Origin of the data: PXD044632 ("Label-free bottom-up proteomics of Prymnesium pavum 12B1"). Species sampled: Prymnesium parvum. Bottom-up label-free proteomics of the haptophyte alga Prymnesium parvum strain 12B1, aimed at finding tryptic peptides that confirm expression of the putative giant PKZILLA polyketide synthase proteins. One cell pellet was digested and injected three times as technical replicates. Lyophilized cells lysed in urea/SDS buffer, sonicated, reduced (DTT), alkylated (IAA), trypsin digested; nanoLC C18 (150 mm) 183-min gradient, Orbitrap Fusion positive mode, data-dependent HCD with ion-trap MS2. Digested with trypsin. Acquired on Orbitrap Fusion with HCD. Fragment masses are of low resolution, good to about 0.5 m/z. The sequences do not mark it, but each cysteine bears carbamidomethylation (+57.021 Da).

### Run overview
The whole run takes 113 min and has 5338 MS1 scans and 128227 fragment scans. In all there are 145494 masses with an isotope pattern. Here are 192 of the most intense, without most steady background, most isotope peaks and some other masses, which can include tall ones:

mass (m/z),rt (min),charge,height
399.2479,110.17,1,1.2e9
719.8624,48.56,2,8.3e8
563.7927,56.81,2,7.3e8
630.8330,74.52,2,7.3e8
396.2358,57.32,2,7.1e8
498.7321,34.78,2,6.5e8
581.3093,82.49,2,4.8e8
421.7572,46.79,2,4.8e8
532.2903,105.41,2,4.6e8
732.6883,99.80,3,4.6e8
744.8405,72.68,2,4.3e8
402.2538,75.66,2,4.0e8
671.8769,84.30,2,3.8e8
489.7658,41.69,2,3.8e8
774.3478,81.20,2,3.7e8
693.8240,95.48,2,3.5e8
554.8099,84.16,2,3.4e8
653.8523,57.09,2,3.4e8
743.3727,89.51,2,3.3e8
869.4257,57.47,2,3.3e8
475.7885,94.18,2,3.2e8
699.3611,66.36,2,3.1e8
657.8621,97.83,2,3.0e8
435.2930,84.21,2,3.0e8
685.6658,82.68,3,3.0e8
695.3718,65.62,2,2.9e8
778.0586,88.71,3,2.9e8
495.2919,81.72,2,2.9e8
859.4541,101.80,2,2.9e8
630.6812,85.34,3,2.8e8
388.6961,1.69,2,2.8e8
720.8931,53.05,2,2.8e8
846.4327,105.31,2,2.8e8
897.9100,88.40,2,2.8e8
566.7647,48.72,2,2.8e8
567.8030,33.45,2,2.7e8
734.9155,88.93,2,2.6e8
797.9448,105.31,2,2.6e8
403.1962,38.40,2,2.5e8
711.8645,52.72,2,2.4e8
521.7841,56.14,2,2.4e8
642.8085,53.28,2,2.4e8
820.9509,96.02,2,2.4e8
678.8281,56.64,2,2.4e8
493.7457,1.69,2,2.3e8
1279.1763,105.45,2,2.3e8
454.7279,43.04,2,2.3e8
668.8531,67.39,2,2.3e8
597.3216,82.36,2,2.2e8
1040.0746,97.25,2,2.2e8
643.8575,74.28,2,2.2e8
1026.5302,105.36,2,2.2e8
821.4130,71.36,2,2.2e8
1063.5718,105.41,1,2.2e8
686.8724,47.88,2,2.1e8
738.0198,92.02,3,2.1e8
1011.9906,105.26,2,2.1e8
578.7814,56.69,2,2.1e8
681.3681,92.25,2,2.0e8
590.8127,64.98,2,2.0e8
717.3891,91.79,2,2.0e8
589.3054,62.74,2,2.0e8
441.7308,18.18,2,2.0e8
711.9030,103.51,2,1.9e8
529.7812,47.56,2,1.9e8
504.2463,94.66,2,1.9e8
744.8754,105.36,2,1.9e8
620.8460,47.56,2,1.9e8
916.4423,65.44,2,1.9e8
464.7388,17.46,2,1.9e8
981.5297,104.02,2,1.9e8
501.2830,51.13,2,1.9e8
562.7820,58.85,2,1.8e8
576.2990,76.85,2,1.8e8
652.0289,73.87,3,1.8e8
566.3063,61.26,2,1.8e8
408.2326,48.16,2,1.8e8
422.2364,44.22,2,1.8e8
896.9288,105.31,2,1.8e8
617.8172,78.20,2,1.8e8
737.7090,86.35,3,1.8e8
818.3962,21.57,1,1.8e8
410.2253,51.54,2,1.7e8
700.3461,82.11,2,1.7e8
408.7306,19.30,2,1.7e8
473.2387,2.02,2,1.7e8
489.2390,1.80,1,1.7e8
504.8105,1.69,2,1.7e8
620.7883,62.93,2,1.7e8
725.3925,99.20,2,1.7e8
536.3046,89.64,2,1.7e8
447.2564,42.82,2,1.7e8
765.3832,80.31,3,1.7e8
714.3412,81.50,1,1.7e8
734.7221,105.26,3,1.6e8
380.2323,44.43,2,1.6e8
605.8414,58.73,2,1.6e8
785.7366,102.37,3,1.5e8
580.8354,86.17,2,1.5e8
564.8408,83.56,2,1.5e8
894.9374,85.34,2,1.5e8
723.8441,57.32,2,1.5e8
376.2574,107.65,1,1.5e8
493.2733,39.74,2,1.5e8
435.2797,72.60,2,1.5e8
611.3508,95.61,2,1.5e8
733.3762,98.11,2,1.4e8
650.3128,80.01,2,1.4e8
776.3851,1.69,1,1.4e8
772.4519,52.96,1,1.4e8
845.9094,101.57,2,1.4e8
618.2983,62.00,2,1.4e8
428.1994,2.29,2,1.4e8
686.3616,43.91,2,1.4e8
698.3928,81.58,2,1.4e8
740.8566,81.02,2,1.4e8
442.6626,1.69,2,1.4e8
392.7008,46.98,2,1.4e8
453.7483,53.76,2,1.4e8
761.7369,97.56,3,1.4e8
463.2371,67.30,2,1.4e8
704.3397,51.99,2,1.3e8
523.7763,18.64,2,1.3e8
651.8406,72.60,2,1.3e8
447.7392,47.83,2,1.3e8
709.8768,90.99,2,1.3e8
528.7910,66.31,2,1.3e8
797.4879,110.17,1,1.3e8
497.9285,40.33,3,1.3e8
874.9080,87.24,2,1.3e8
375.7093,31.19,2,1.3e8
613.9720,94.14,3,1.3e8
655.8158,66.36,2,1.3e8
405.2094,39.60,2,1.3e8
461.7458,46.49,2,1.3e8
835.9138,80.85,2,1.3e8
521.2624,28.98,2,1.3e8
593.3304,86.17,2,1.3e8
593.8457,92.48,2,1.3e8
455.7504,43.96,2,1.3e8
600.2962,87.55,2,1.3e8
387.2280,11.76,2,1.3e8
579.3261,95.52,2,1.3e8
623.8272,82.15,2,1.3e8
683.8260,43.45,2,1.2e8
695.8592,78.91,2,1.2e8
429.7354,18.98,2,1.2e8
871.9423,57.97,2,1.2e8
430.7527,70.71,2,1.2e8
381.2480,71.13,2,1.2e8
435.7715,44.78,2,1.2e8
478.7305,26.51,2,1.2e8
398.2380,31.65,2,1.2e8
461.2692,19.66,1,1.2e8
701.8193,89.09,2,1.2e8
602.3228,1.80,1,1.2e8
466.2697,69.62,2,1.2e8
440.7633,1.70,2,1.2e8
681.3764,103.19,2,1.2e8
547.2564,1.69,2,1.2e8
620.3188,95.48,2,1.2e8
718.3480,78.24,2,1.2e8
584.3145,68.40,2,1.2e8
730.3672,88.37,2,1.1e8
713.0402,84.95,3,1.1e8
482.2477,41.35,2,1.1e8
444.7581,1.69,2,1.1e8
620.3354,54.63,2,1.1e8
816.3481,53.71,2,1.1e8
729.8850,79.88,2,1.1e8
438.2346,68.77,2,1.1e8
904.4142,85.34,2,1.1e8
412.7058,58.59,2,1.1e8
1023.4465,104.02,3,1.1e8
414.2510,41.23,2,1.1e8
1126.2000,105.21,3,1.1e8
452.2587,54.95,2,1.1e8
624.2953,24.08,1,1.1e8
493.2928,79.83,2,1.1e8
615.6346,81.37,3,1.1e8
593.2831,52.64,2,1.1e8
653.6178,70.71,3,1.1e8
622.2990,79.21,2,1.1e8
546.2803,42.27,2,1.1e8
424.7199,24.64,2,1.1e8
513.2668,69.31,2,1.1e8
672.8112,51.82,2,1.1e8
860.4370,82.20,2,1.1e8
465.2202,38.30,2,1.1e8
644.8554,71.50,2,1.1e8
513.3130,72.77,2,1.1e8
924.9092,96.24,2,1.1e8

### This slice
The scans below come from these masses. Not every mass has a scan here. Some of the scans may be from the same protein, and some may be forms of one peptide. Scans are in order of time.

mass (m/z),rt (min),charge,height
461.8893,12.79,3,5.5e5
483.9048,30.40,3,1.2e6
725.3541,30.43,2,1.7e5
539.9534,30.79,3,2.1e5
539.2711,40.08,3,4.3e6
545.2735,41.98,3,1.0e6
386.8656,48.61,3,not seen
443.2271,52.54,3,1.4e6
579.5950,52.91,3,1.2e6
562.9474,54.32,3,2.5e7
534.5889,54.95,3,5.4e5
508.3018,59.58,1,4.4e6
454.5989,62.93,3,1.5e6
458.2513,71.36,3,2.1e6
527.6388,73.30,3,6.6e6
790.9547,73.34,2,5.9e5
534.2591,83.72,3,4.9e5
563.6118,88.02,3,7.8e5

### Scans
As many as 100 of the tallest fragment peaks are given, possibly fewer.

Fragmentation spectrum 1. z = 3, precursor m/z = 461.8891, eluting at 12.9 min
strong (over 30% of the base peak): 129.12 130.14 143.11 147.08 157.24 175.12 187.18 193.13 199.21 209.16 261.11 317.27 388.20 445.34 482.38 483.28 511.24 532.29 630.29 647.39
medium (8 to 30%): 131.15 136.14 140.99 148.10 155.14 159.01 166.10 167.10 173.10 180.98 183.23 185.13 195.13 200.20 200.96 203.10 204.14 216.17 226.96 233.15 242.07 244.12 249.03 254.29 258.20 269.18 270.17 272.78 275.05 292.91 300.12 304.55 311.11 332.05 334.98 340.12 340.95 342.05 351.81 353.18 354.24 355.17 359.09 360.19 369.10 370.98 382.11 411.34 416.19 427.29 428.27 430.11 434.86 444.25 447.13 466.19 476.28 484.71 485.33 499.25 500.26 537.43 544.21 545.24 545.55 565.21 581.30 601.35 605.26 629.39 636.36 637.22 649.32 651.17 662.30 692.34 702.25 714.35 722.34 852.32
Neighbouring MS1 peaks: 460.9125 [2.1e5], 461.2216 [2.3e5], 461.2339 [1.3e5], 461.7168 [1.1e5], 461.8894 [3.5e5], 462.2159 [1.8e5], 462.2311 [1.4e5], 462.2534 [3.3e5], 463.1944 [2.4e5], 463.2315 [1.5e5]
Explained peaks:
511.24	b5
129.12	a1
175.12	y1
445.34	y5
647.39	y7
532.29	y6
317.27	y3
388.20	y4
311.11	b3
605.26	b13++ or y13-H2O++
852.32	b8
428.27	y5-NH3 or y9-H2O++
537.43	y11++
Call: RPGAEPEDSGAAAR - confident
Source protein: TOG domain-containing protein (AB1Y20_001981, A0AB34J849)

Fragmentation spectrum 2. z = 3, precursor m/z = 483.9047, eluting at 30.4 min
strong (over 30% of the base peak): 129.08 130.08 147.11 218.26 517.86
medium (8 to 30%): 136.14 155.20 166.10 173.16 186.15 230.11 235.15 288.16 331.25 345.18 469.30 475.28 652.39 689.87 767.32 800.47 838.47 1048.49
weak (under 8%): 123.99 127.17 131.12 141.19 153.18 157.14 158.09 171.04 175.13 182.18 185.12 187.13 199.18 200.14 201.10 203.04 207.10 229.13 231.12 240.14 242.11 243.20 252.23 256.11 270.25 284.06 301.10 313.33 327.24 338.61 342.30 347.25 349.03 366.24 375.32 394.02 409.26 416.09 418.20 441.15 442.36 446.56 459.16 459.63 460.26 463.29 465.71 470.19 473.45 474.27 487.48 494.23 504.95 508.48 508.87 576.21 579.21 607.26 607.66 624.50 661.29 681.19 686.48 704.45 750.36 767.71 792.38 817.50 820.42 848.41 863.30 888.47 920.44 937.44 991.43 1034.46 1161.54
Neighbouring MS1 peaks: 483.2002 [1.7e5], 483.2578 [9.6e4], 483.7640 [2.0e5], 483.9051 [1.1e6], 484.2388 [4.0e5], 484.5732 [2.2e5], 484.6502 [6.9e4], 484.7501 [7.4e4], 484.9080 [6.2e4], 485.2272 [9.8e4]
Explained peaks:
129.08	b2
517.86	y9++
147.11	y1
218.26	y2
469.30	y8++
800.47	y7
689.87	y13++
331.25	y3
652.39	b13++ or y12-H2O++
230.11	y4++
166.10	y3++
186.15	b3
661.29	y12++
937.44	y8
301.10	b4
201.10	y2-NH3
686.48	y6
991.43	b10
416.09	b5
Call: AGGDDPHNNLQLAK - confident
Source protein: Transcriptional regulatory protein (AB1Y20_017623, A0AB34JL21)

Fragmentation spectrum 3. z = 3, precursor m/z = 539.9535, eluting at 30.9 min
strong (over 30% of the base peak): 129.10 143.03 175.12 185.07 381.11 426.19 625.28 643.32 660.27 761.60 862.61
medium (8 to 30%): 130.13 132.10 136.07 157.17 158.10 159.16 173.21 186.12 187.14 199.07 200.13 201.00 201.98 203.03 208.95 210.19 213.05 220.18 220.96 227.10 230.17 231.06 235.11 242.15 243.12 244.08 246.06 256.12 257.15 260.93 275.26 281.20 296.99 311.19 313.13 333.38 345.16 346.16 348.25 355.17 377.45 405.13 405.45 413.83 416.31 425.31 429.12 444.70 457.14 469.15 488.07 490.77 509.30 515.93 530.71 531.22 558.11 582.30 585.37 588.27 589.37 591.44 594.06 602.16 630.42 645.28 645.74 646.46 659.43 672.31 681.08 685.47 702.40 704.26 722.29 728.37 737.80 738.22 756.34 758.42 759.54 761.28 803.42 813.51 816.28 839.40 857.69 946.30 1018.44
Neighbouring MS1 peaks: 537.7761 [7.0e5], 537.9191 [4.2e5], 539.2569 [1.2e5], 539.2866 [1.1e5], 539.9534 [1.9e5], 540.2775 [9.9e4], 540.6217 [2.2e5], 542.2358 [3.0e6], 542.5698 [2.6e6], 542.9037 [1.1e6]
Explained peaks:
643.32	b6
175.12	y1
660.27	y5
862.61	y7
185.07	b3++
381.11	y6++
761.60	y6
756.34	b7
416.31	y3
243.12	a2
531.22	y4
469.15	b4
Call: NRPTSSLTTEDLKR - confident
Source protein: Uncharacterized protein (AB1Y20_016518, A0AB34IAV8)

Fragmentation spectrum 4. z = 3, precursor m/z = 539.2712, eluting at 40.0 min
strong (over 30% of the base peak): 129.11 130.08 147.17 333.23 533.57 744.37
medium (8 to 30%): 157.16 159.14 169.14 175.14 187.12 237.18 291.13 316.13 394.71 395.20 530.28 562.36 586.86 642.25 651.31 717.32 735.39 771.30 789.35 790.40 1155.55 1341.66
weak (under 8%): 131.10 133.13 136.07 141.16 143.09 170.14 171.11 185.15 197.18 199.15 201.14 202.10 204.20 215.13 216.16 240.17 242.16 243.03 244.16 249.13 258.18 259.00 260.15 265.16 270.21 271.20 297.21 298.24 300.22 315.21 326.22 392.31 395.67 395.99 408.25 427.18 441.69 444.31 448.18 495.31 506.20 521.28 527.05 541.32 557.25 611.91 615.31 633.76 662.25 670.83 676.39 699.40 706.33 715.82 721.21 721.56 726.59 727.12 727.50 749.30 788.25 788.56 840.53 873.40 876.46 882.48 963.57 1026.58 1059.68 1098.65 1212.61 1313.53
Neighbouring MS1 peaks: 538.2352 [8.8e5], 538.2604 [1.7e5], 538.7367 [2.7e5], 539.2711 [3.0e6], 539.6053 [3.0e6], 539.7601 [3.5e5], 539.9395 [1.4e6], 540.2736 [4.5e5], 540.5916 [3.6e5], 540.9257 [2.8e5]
Explained peaks:
744.37	y13++
129.11	y1-H2O
147.17	y1
333.23	y3
533.57	parent-H2O+++
1155.55	y10-NH3
735.39	b13++ or y13-H2O++
717.32	y7
651.31	y11++
642.25	b11++ or y11-H2O++
159.14	Imm-W
316.13	y3-NH3
169.14	b2-NH3
586.86	y10++
530.28	y9++
258.18	y2-H2O
1059.68	y9
670.83	b12++
448.18	y4
873.40	y8
427.18	b4-NH3
557.25	b5
444.31	b4
297.21	b3-H2O
Call: KGEELWRPTADGEK - confident
Source protein: Calreticulin (AB1Y20_008697, A0AB34IS83)

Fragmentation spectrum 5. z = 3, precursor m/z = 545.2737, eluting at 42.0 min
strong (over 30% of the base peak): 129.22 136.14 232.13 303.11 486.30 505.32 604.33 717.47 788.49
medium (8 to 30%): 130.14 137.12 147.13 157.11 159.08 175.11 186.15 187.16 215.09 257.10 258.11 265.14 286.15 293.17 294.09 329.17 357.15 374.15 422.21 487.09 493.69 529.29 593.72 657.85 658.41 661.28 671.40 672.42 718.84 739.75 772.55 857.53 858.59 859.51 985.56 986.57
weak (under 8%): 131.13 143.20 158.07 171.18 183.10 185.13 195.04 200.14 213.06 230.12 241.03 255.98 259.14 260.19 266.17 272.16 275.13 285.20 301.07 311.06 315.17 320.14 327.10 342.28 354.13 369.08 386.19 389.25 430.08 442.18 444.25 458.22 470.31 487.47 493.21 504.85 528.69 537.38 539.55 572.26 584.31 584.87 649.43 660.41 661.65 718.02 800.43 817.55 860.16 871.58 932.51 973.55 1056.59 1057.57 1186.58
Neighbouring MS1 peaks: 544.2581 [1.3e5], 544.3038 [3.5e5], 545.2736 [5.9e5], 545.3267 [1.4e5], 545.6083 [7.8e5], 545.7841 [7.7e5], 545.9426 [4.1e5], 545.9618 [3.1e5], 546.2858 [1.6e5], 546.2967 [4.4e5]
Explained peaks:
136.14	Imm-Y
129.22	a2
486.30	y4
529.29	y11++
175.11	y1
157.11	b2
593.72	y12++
671.40	y6
493.69	y10++ or y14+++
857.53	y8
739.75	y14++
657.85	y13++
985.56	y10
800.43	y7
320.14	b3
1056.59	y11
Call: GVYEEAGAGEGKPTIR - confident
Source protein: Flavin reductase like domain-containing protein (AB1Y20_000628, A0AB34KAY5)

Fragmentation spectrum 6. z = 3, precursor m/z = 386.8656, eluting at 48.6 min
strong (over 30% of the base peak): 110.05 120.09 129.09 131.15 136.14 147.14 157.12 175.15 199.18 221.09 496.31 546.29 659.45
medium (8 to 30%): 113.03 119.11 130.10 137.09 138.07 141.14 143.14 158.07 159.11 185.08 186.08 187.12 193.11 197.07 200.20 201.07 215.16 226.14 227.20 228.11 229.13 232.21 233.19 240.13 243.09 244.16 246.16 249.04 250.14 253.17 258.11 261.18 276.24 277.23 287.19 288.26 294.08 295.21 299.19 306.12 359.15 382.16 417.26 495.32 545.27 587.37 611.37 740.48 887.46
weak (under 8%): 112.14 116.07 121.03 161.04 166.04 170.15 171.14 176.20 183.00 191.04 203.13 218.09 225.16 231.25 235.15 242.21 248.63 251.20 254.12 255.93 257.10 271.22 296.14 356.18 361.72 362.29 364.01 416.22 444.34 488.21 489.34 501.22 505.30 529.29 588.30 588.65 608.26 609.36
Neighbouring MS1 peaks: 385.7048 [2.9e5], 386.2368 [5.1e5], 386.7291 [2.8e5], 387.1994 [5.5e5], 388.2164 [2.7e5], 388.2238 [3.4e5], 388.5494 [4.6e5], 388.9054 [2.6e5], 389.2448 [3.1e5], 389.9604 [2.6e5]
Explained peaks:
120.09	Imm-F
131.15	a2
175.15	y1
496.31	y4
157.12	y1-H2O
110.05	Imm-H
611.37	y5
887.46	y7
740.48	y6
246.16	y2
229.13	y2-NH3
359.15	y3
141.14	b2-H2O
306.12	y5++
444.34	y7++
Call: SAIFEDHIAR - confident
Source protein: Riboflavin kinase (AB1Y20_002879, A0AB34JAM3)

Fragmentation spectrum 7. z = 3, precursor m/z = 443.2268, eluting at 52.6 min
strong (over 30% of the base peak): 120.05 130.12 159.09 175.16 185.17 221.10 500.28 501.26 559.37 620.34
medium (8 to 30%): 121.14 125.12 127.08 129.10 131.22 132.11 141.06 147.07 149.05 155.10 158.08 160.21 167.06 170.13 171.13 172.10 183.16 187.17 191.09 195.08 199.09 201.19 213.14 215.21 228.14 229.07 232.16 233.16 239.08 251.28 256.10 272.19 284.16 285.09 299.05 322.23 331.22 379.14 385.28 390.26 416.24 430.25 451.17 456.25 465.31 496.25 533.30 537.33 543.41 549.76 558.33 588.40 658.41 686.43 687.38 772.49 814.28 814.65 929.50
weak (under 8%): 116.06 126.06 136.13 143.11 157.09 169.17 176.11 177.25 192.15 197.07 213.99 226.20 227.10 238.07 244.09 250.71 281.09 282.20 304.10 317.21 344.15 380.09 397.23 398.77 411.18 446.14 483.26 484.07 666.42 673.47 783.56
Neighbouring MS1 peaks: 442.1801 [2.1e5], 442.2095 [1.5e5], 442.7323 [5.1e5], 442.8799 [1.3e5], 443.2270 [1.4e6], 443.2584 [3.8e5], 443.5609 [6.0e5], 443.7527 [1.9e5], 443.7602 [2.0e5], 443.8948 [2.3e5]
Explained peaks:
159.09	Imm-W
185.17	a2
175.16	y1
620.34	y6
533.30	y5
228.14	y2-H2O
158.08	y1-NH3
379.14	y7++
465.31	y9++
195.08	b2-H2O
213.14	b2
929.50	y9
814.28	y8
496.25	b4-H2O
558.33	y10++
157.09	y1-H2O
446.14	y4
Call: VIWDGHSSSIAR - confident
Source protein: SURP motif domain-containing protein (AB1Y20_019295, A0AB34JRE1)

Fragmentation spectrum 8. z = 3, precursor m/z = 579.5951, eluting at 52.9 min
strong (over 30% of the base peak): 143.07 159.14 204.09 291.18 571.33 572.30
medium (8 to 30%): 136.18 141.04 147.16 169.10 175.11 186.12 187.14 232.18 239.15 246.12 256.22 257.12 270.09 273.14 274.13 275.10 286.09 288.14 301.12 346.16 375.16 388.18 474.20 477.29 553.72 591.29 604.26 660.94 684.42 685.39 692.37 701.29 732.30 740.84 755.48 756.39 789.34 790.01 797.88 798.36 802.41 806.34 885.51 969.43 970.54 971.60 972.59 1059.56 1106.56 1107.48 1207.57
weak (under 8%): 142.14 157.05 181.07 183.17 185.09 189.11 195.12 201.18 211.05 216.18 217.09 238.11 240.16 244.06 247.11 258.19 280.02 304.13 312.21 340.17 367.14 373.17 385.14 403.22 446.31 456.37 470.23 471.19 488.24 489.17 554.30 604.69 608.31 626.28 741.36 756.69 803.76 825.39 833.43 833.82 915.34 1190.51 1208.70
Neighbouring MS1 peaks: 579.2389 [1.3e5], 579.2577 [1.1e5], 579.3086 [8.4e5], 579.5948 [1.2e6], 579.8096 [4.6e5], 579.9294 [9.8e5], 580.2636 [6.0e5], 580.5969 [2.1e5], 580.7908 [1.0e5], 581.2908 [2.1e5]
Explained peaks:
159.14	Imm-W
143.07	b2
204.09	y2
291.18	y3
797.88	y13++
740.84	y12++
969.43	y8
186.12	y2-H2O
806.34	y7
147.16	y1
1106.56	y9
477.29	y4
604.26	y10++
553.72	y9++
660.94	y11++
239.15	b3-H2O or y4++
692.37	y6
1207.57	y10
274.13	y3-NH3
136.18	Imm-Y
591.29	y5
970.54	y8 13C
1107.48	y9 13C
273.14	y3-H2O
833.43	y14++
1190.51	y10-NH3
1208.70	y10 13C
Call: AANCLTHYNTNWSGK - confident
Source protein: Cellulase (AB1Y20_001168, A0AB34K6Z4)

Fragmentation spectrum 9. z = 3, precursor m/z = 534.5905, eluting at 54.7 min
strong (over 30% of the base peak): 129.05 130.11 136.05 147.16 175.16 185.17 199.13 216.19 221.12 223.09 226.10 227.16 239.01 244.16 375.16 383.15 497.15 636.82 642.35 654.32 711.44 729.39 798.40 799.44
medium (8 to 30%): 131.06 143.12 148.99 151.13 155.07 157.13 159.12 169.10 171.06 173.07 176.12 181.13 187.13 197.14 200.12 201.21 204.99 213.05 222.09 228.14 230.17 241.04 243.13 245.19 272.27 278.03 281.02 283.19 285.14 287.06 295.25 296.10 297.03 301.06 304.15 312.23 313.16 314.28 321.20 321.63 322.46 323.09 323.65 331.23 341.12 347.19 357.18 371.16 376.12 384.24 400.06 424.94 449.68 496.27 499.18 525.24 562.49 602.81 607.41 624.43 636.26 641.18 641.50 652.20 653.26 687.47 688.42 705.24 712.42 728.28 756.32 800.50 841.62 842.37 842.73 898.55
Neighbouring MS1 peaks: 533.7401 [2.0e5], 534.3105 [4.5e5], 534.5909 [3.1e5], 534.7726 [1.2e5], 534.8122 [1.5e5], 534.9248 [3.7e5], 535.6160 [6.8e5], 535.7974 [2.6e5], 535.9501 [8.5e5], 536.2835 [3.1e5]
Explained peaks:
136.05	Imm-Y
199.13	b2-NH3
175.16	y1
798.40	y7
383.15	y3
636.82	y12++ or b13-H2O++
711.44	y6
216.19	b2
624.43	y5
705.24	b7
313.16	b3-H2O
496.27	y4
312.23	y2
607.41	y5-NH3
525.24	b6-NH3
712.42	y6 13C
331.23	b3
Call: QSDPGGYVSSQLAHR - confident
Source protein: Calmodulin (AB1Y20_020913, A0AB34JHB1)

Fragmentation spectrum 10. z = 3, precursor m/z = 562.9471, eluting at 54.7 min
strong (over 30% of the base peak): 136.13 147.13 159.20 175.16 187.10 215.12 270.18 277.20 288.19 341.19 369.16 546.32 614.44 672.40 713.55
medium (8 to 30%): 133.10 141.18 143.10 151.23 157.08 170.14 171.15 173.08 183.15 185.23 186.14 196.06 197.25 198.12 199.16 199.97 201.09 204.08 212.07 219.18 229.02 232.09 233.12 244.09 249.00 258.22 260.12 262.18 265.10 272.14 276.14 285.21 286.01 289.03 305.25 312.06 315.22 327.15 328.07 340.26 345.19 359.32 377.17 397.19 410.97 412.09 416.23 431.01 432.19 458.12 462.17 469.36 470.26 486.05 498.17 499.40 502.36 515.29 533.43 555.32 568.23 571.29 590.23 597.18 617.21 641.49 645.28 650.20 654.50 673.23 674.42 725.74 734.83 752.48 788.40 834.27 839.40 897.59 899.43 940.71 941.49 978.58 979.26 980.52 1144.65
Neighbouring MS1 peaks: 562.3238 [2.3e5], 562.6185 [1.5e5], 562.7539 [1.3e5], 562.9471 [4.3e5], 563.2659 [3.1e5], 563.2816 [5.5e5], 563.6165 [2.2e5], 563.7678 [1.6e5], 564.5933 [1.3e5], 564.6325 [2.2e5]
Explained peaks: no ion series assigned
Call: no confident match

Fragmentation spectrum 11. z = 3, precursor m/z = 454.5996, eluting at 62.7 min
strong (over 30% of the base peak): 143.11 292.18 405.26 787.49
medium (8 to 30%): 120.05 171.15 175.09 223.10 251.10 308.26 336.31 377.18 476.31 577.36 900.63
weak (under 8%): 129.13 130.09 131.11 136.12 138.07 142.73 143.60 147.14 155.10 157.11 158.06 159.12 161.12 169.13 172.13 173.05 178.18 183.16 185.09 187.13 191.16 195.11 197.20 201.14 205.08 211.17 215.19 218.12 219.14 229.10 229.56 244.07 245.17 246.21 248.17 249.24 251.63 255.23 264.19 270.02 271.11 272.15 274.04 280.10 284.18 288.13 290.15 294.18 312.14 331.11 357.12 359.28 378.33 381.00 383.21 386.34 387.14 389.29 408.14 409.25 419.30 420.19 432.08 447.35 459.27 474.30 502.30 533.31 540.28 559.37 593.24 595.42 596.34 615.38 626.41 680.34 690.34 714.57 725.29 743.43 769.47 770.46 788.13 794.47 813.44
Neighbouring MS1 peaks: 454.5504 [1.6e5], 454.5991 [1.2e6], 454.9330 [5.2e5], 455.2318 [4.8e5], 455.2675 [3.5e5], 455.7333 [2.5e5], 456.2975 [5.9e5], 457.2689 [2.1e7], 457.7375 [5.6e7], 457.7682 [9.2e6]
Explained peaks:
787.49	y7
143.11	a2
577.36	y5
171.15	b2
476.31	y4
900.63	y8
175.09	y1
389.29	y3
596.34	y11++
Call: AVPGHLPLTSTLR - confident
Source protein: GUN4-like domain-containing protein (AB1Y20_009317, A0AB34K149)

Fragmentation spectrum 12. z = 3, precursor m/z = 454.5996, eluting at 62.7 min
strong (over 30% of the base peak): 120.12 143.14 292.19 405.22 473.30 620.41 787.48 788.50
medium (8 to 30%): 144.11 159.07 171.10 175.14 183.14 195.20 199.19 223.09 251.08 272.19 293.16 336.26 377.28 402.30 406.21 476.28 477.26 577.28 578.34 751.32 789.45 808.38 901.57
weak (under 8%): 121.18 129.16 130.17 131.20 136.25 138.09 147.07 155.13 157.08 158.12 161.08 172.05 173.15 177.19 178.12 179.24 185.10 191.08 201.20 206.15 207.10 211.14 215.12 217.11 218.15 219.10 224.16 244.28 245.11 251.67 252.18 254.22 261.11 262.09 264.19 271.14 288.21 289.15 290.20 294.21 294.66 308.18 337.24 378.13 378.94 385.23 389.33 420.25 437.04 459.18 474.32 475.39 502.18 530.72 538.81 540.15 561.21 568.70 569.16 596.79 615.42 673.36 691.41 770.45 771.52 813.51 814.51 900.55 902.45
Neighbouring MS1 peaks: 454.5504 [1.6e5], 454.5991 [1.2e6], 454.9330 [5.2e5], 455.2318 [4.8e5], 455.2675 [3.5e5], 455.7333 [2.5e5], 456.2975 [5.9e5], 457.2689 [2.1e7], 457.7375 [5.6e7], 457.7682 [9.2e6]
Same precursor as scan 11 and at about the same time. Recurring here: scan 11's b2, y1, y3, y4, y5, y7 and y8.
Explained peaks:
143.14	a2
787.48	y7
175.14	y1
577.28	y5
171.10	b2
476.28	y4
195.20	y3++
900.55	y8
389.33	y3
Call: AVPGHLPLTSTLR - confident
Source protein: GUN4-like domain-containing protein (AB1Y20_009317, A0AB34K149)

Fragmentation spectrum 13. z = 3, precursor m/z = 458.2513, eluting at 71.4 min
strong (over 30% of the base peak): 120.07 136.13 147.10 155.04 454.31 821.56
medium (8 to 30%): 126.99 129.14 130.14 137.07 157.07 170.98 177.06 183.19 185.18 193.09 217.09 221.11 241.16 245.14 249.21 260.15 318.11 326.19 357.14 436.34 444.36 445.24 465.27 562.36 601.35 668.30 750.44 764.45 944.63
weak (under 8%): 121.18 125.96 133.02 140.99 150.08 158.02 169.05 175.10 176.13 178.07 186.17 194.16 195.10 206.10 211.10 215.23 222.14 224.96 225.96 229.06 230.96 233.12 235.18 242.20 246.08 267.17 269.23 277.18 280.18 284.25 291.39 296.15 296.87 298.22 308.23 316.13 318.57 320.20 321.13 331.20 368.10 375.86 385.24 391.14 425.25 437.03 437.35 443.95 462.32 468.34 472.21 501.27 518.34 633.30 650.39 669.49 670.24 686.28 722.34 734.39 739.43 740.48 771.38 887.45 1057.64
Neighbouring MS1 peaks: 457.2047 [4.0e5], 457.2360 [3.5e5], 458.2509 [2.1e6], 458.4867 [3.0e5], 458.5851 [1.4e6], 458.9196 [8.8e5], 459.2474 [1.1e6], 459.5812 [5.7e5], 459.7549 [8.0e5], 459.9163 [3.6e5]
Explained peaks:
147.10	y1
129.14	y1-H2O
444.36	y4
465.27	b8++ or y8++
260.15	y2
183.19	b2-H2O
1057.64	y9
316.13	b3
Call: EADQLTRDALIK - tentative
Source protein: GUN4-like domain-containing protein (AB1Y20_009317, A0AB34K149), if the peptide is right

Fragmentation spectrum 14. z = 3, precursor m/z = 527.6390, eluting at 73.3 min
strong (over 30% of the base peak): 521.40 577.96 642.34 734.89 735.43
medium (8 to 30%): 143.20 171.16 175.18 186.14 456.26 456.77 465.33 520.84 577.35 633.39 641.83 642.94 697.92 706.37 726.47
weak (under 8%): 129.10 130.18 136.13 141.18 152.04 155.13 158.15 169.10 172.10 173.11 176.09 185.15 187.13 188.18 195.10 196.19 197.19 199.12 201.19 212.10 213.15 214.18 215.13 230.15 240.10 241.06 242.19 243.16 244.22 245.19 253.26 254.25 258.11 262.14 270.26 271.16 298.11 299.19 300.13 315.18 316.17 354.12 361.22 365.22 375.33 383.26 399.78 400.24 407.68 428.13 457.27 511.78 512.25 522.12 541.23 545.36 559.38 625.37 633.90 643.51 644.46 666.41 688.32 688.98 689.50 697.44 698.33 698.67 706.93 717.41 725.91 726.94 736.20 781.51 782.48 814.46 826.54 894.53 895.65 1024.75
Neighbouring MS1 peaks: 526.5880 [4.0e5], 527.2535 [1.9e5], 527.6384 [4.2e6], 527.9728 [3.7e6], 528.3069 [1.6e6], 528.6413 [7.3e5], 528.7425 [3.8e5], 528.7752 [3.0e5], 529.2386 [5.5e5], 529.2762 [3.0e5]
Explained peaks:
734.89	y13++
642.34	y6
706.37	y12++
456.77	y8++
175.18	y1
171.16	b2
641.83	y11++
577.35	y10++
520.84	y9++
143.20	a2
299.19	b3
428.13	b4
375.33	y3
Call: LGQEIEIRPGIISR - confident
Source protein: protein-synthesizing GTPase (AB1Y20_012832, A0AB34ILW7)

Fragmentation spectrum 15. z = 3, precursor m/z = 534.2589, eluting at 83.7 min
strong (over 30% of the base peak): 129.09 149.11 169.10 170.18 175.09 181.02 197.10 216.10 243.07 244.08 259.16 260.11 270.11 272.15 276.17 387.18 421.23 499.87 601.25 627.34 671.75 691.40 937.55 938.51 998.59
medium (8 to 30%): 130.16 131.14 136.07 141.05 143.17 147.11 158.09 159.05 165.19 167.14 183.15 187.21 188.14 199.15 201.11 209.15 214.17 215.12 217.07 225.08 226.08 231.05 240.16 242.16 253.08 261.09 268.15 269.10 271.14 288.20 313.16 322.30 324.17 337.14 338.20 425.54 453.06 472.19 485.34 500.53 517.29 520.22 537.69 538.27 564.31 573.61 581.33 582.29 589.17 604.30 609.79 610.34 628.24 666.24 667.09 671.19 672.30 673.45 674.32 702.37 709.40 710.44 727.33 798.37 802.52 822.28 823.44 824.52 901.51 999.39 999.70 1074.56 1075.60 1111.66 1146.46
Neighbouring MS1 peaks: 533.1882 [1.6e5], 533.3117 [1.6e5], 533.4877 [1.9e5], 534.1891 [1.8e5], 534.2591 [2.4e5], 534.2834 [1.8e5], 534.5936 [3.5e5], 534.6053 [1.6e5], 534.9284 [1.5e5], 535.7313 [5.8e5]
Explained peaks:
175.09	y1
671.75	y11++
260.11	b2
691.40	y5-H2O
937.55	y7
581.33	y4
322.30	y2
1074.56	y8
453.06	y3
242.16	b2-H2O
709.40	y5
158.09	y1-NH3
537.69	y8++
582.29	y4 13C
573.61	y9++
564.31	y4-NH3 or y9-H2O++
Call: MQPVAHDLQQMFR - fairly confident
Source protein: Nucleotide-diphospho-sugar transferase domain-containing protein (AB1Y20_010837, A0AB34ISM5)

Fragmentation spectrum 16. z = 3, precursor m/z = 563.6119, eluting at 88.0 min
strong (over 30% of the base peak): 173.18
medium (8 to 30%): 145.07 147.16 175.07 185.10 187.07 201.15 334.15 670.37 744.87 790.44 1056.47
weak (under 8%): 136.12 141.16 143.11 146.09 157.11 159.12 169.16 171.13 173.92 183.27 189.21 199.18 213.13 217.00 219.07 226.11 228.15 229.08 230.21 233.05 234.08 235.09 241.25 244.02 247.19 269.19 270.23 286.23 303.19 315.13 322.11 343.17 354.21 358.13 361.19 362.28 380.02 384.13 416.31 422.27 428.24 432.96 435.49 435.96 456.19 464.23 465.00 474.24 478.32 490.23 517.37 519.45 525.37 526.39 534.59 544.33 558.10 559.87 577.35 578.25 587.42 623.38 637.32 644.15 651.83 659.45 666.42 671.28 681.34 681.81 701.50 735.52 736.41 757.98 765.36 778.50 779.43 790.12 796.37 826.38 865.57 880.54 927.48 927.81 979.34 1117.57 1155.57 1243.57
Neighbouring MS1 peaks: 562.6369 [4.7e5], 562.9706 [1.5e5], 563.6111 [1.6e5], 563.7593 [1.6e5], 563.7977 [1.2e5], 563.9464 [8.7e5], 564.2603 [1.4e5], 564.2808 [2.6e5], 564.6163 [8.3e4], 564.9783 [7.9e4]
Explained peaks:
173.18	a2
744.87	y13++
147.16	y1
201.15	b2
790.44	y7
1056.47	y9
303.19	y3
286.23	y3-NH3
927.48	y8
637.32	b11++
659.45	y6
544.33	y5
464.23	y8++
416.31	y4
228.15	y2-H2O
1155.57	y10
651.83	y11++
Call: TVGEFVEHMDQLGVK - confident
Source protein: OBG-type G domain-containing protein (AB1Y20_019055, A0AB34JU22)

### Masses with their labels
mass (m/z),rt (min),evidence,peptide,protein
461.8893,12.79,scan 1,RPGAEPEDSGAAAR,TOG domain-containing protein (A0AB34J849)
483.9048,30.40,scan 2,AGGDDPHNNLQLAK,Transcriptional regulatory protein (A0AB34JL21)
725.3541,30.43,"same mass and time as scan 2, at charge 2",AGGDDPHNNLQLAK,Transcriptional regulatory protein (A0AB34JL21)
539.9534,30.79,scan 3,NRPTSSLTTEDLKR,Uncharacterized protein (A0AB34IAV8)
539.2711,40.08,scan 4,KGEELWRPTADGEK,Calreticulin (A0AB34IS83)
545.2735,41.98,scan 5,GVYEEAGAGEGKPTIR,Flavin reductase like domain-containing protein (A0AB34KAY5)
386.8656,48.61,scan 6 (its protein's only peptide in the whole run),SAIFEDHIAR,Riboflavin kinase (A0AB34JAM3) (rests on one peptide)
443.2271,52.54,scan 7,VIWDGHSSSIAR,SURP motif domain-containing protein (A0AB34JRE1)
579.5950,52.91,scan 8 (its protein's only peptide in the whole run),AANCLTHYNTNWSGK,Cellulase (A0AB34K6Z4) (rests on one peptide)
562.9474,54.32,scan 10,unassigned,-
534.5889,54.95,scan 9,QSDPGGYVSSQLAHR,Calmodulin (A0AB34JHB1)
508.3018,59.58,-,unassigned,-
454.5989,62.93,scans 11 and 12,AVPGHLPLTSTLR,GUN4-like domain-containing protein (A0AB34K149)
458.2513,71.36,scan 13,EADQLTRDALIK (only a guess),"GUN4-like domain-containing protein (A0AB34K149), if the peptide is right"
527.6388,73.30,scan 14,LGQEIEIRPGIISR,protein-synthesizing GTPase (A0AB34ILW7)
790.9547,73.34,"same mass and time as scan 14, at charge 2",LGQEIEIRPGIISR,protein-synthesizing GTPase (A0AB34ILW7)
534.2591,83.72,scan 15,MQPVAHDLQQMFR,Nucleotide-diphospho-sugar transferase domain-containing protein (A0AB34ISM5)
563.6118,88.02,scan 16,TVGEFVEHMDQLGVK,OBG-type G domain-containing protein (A0AB34JU22)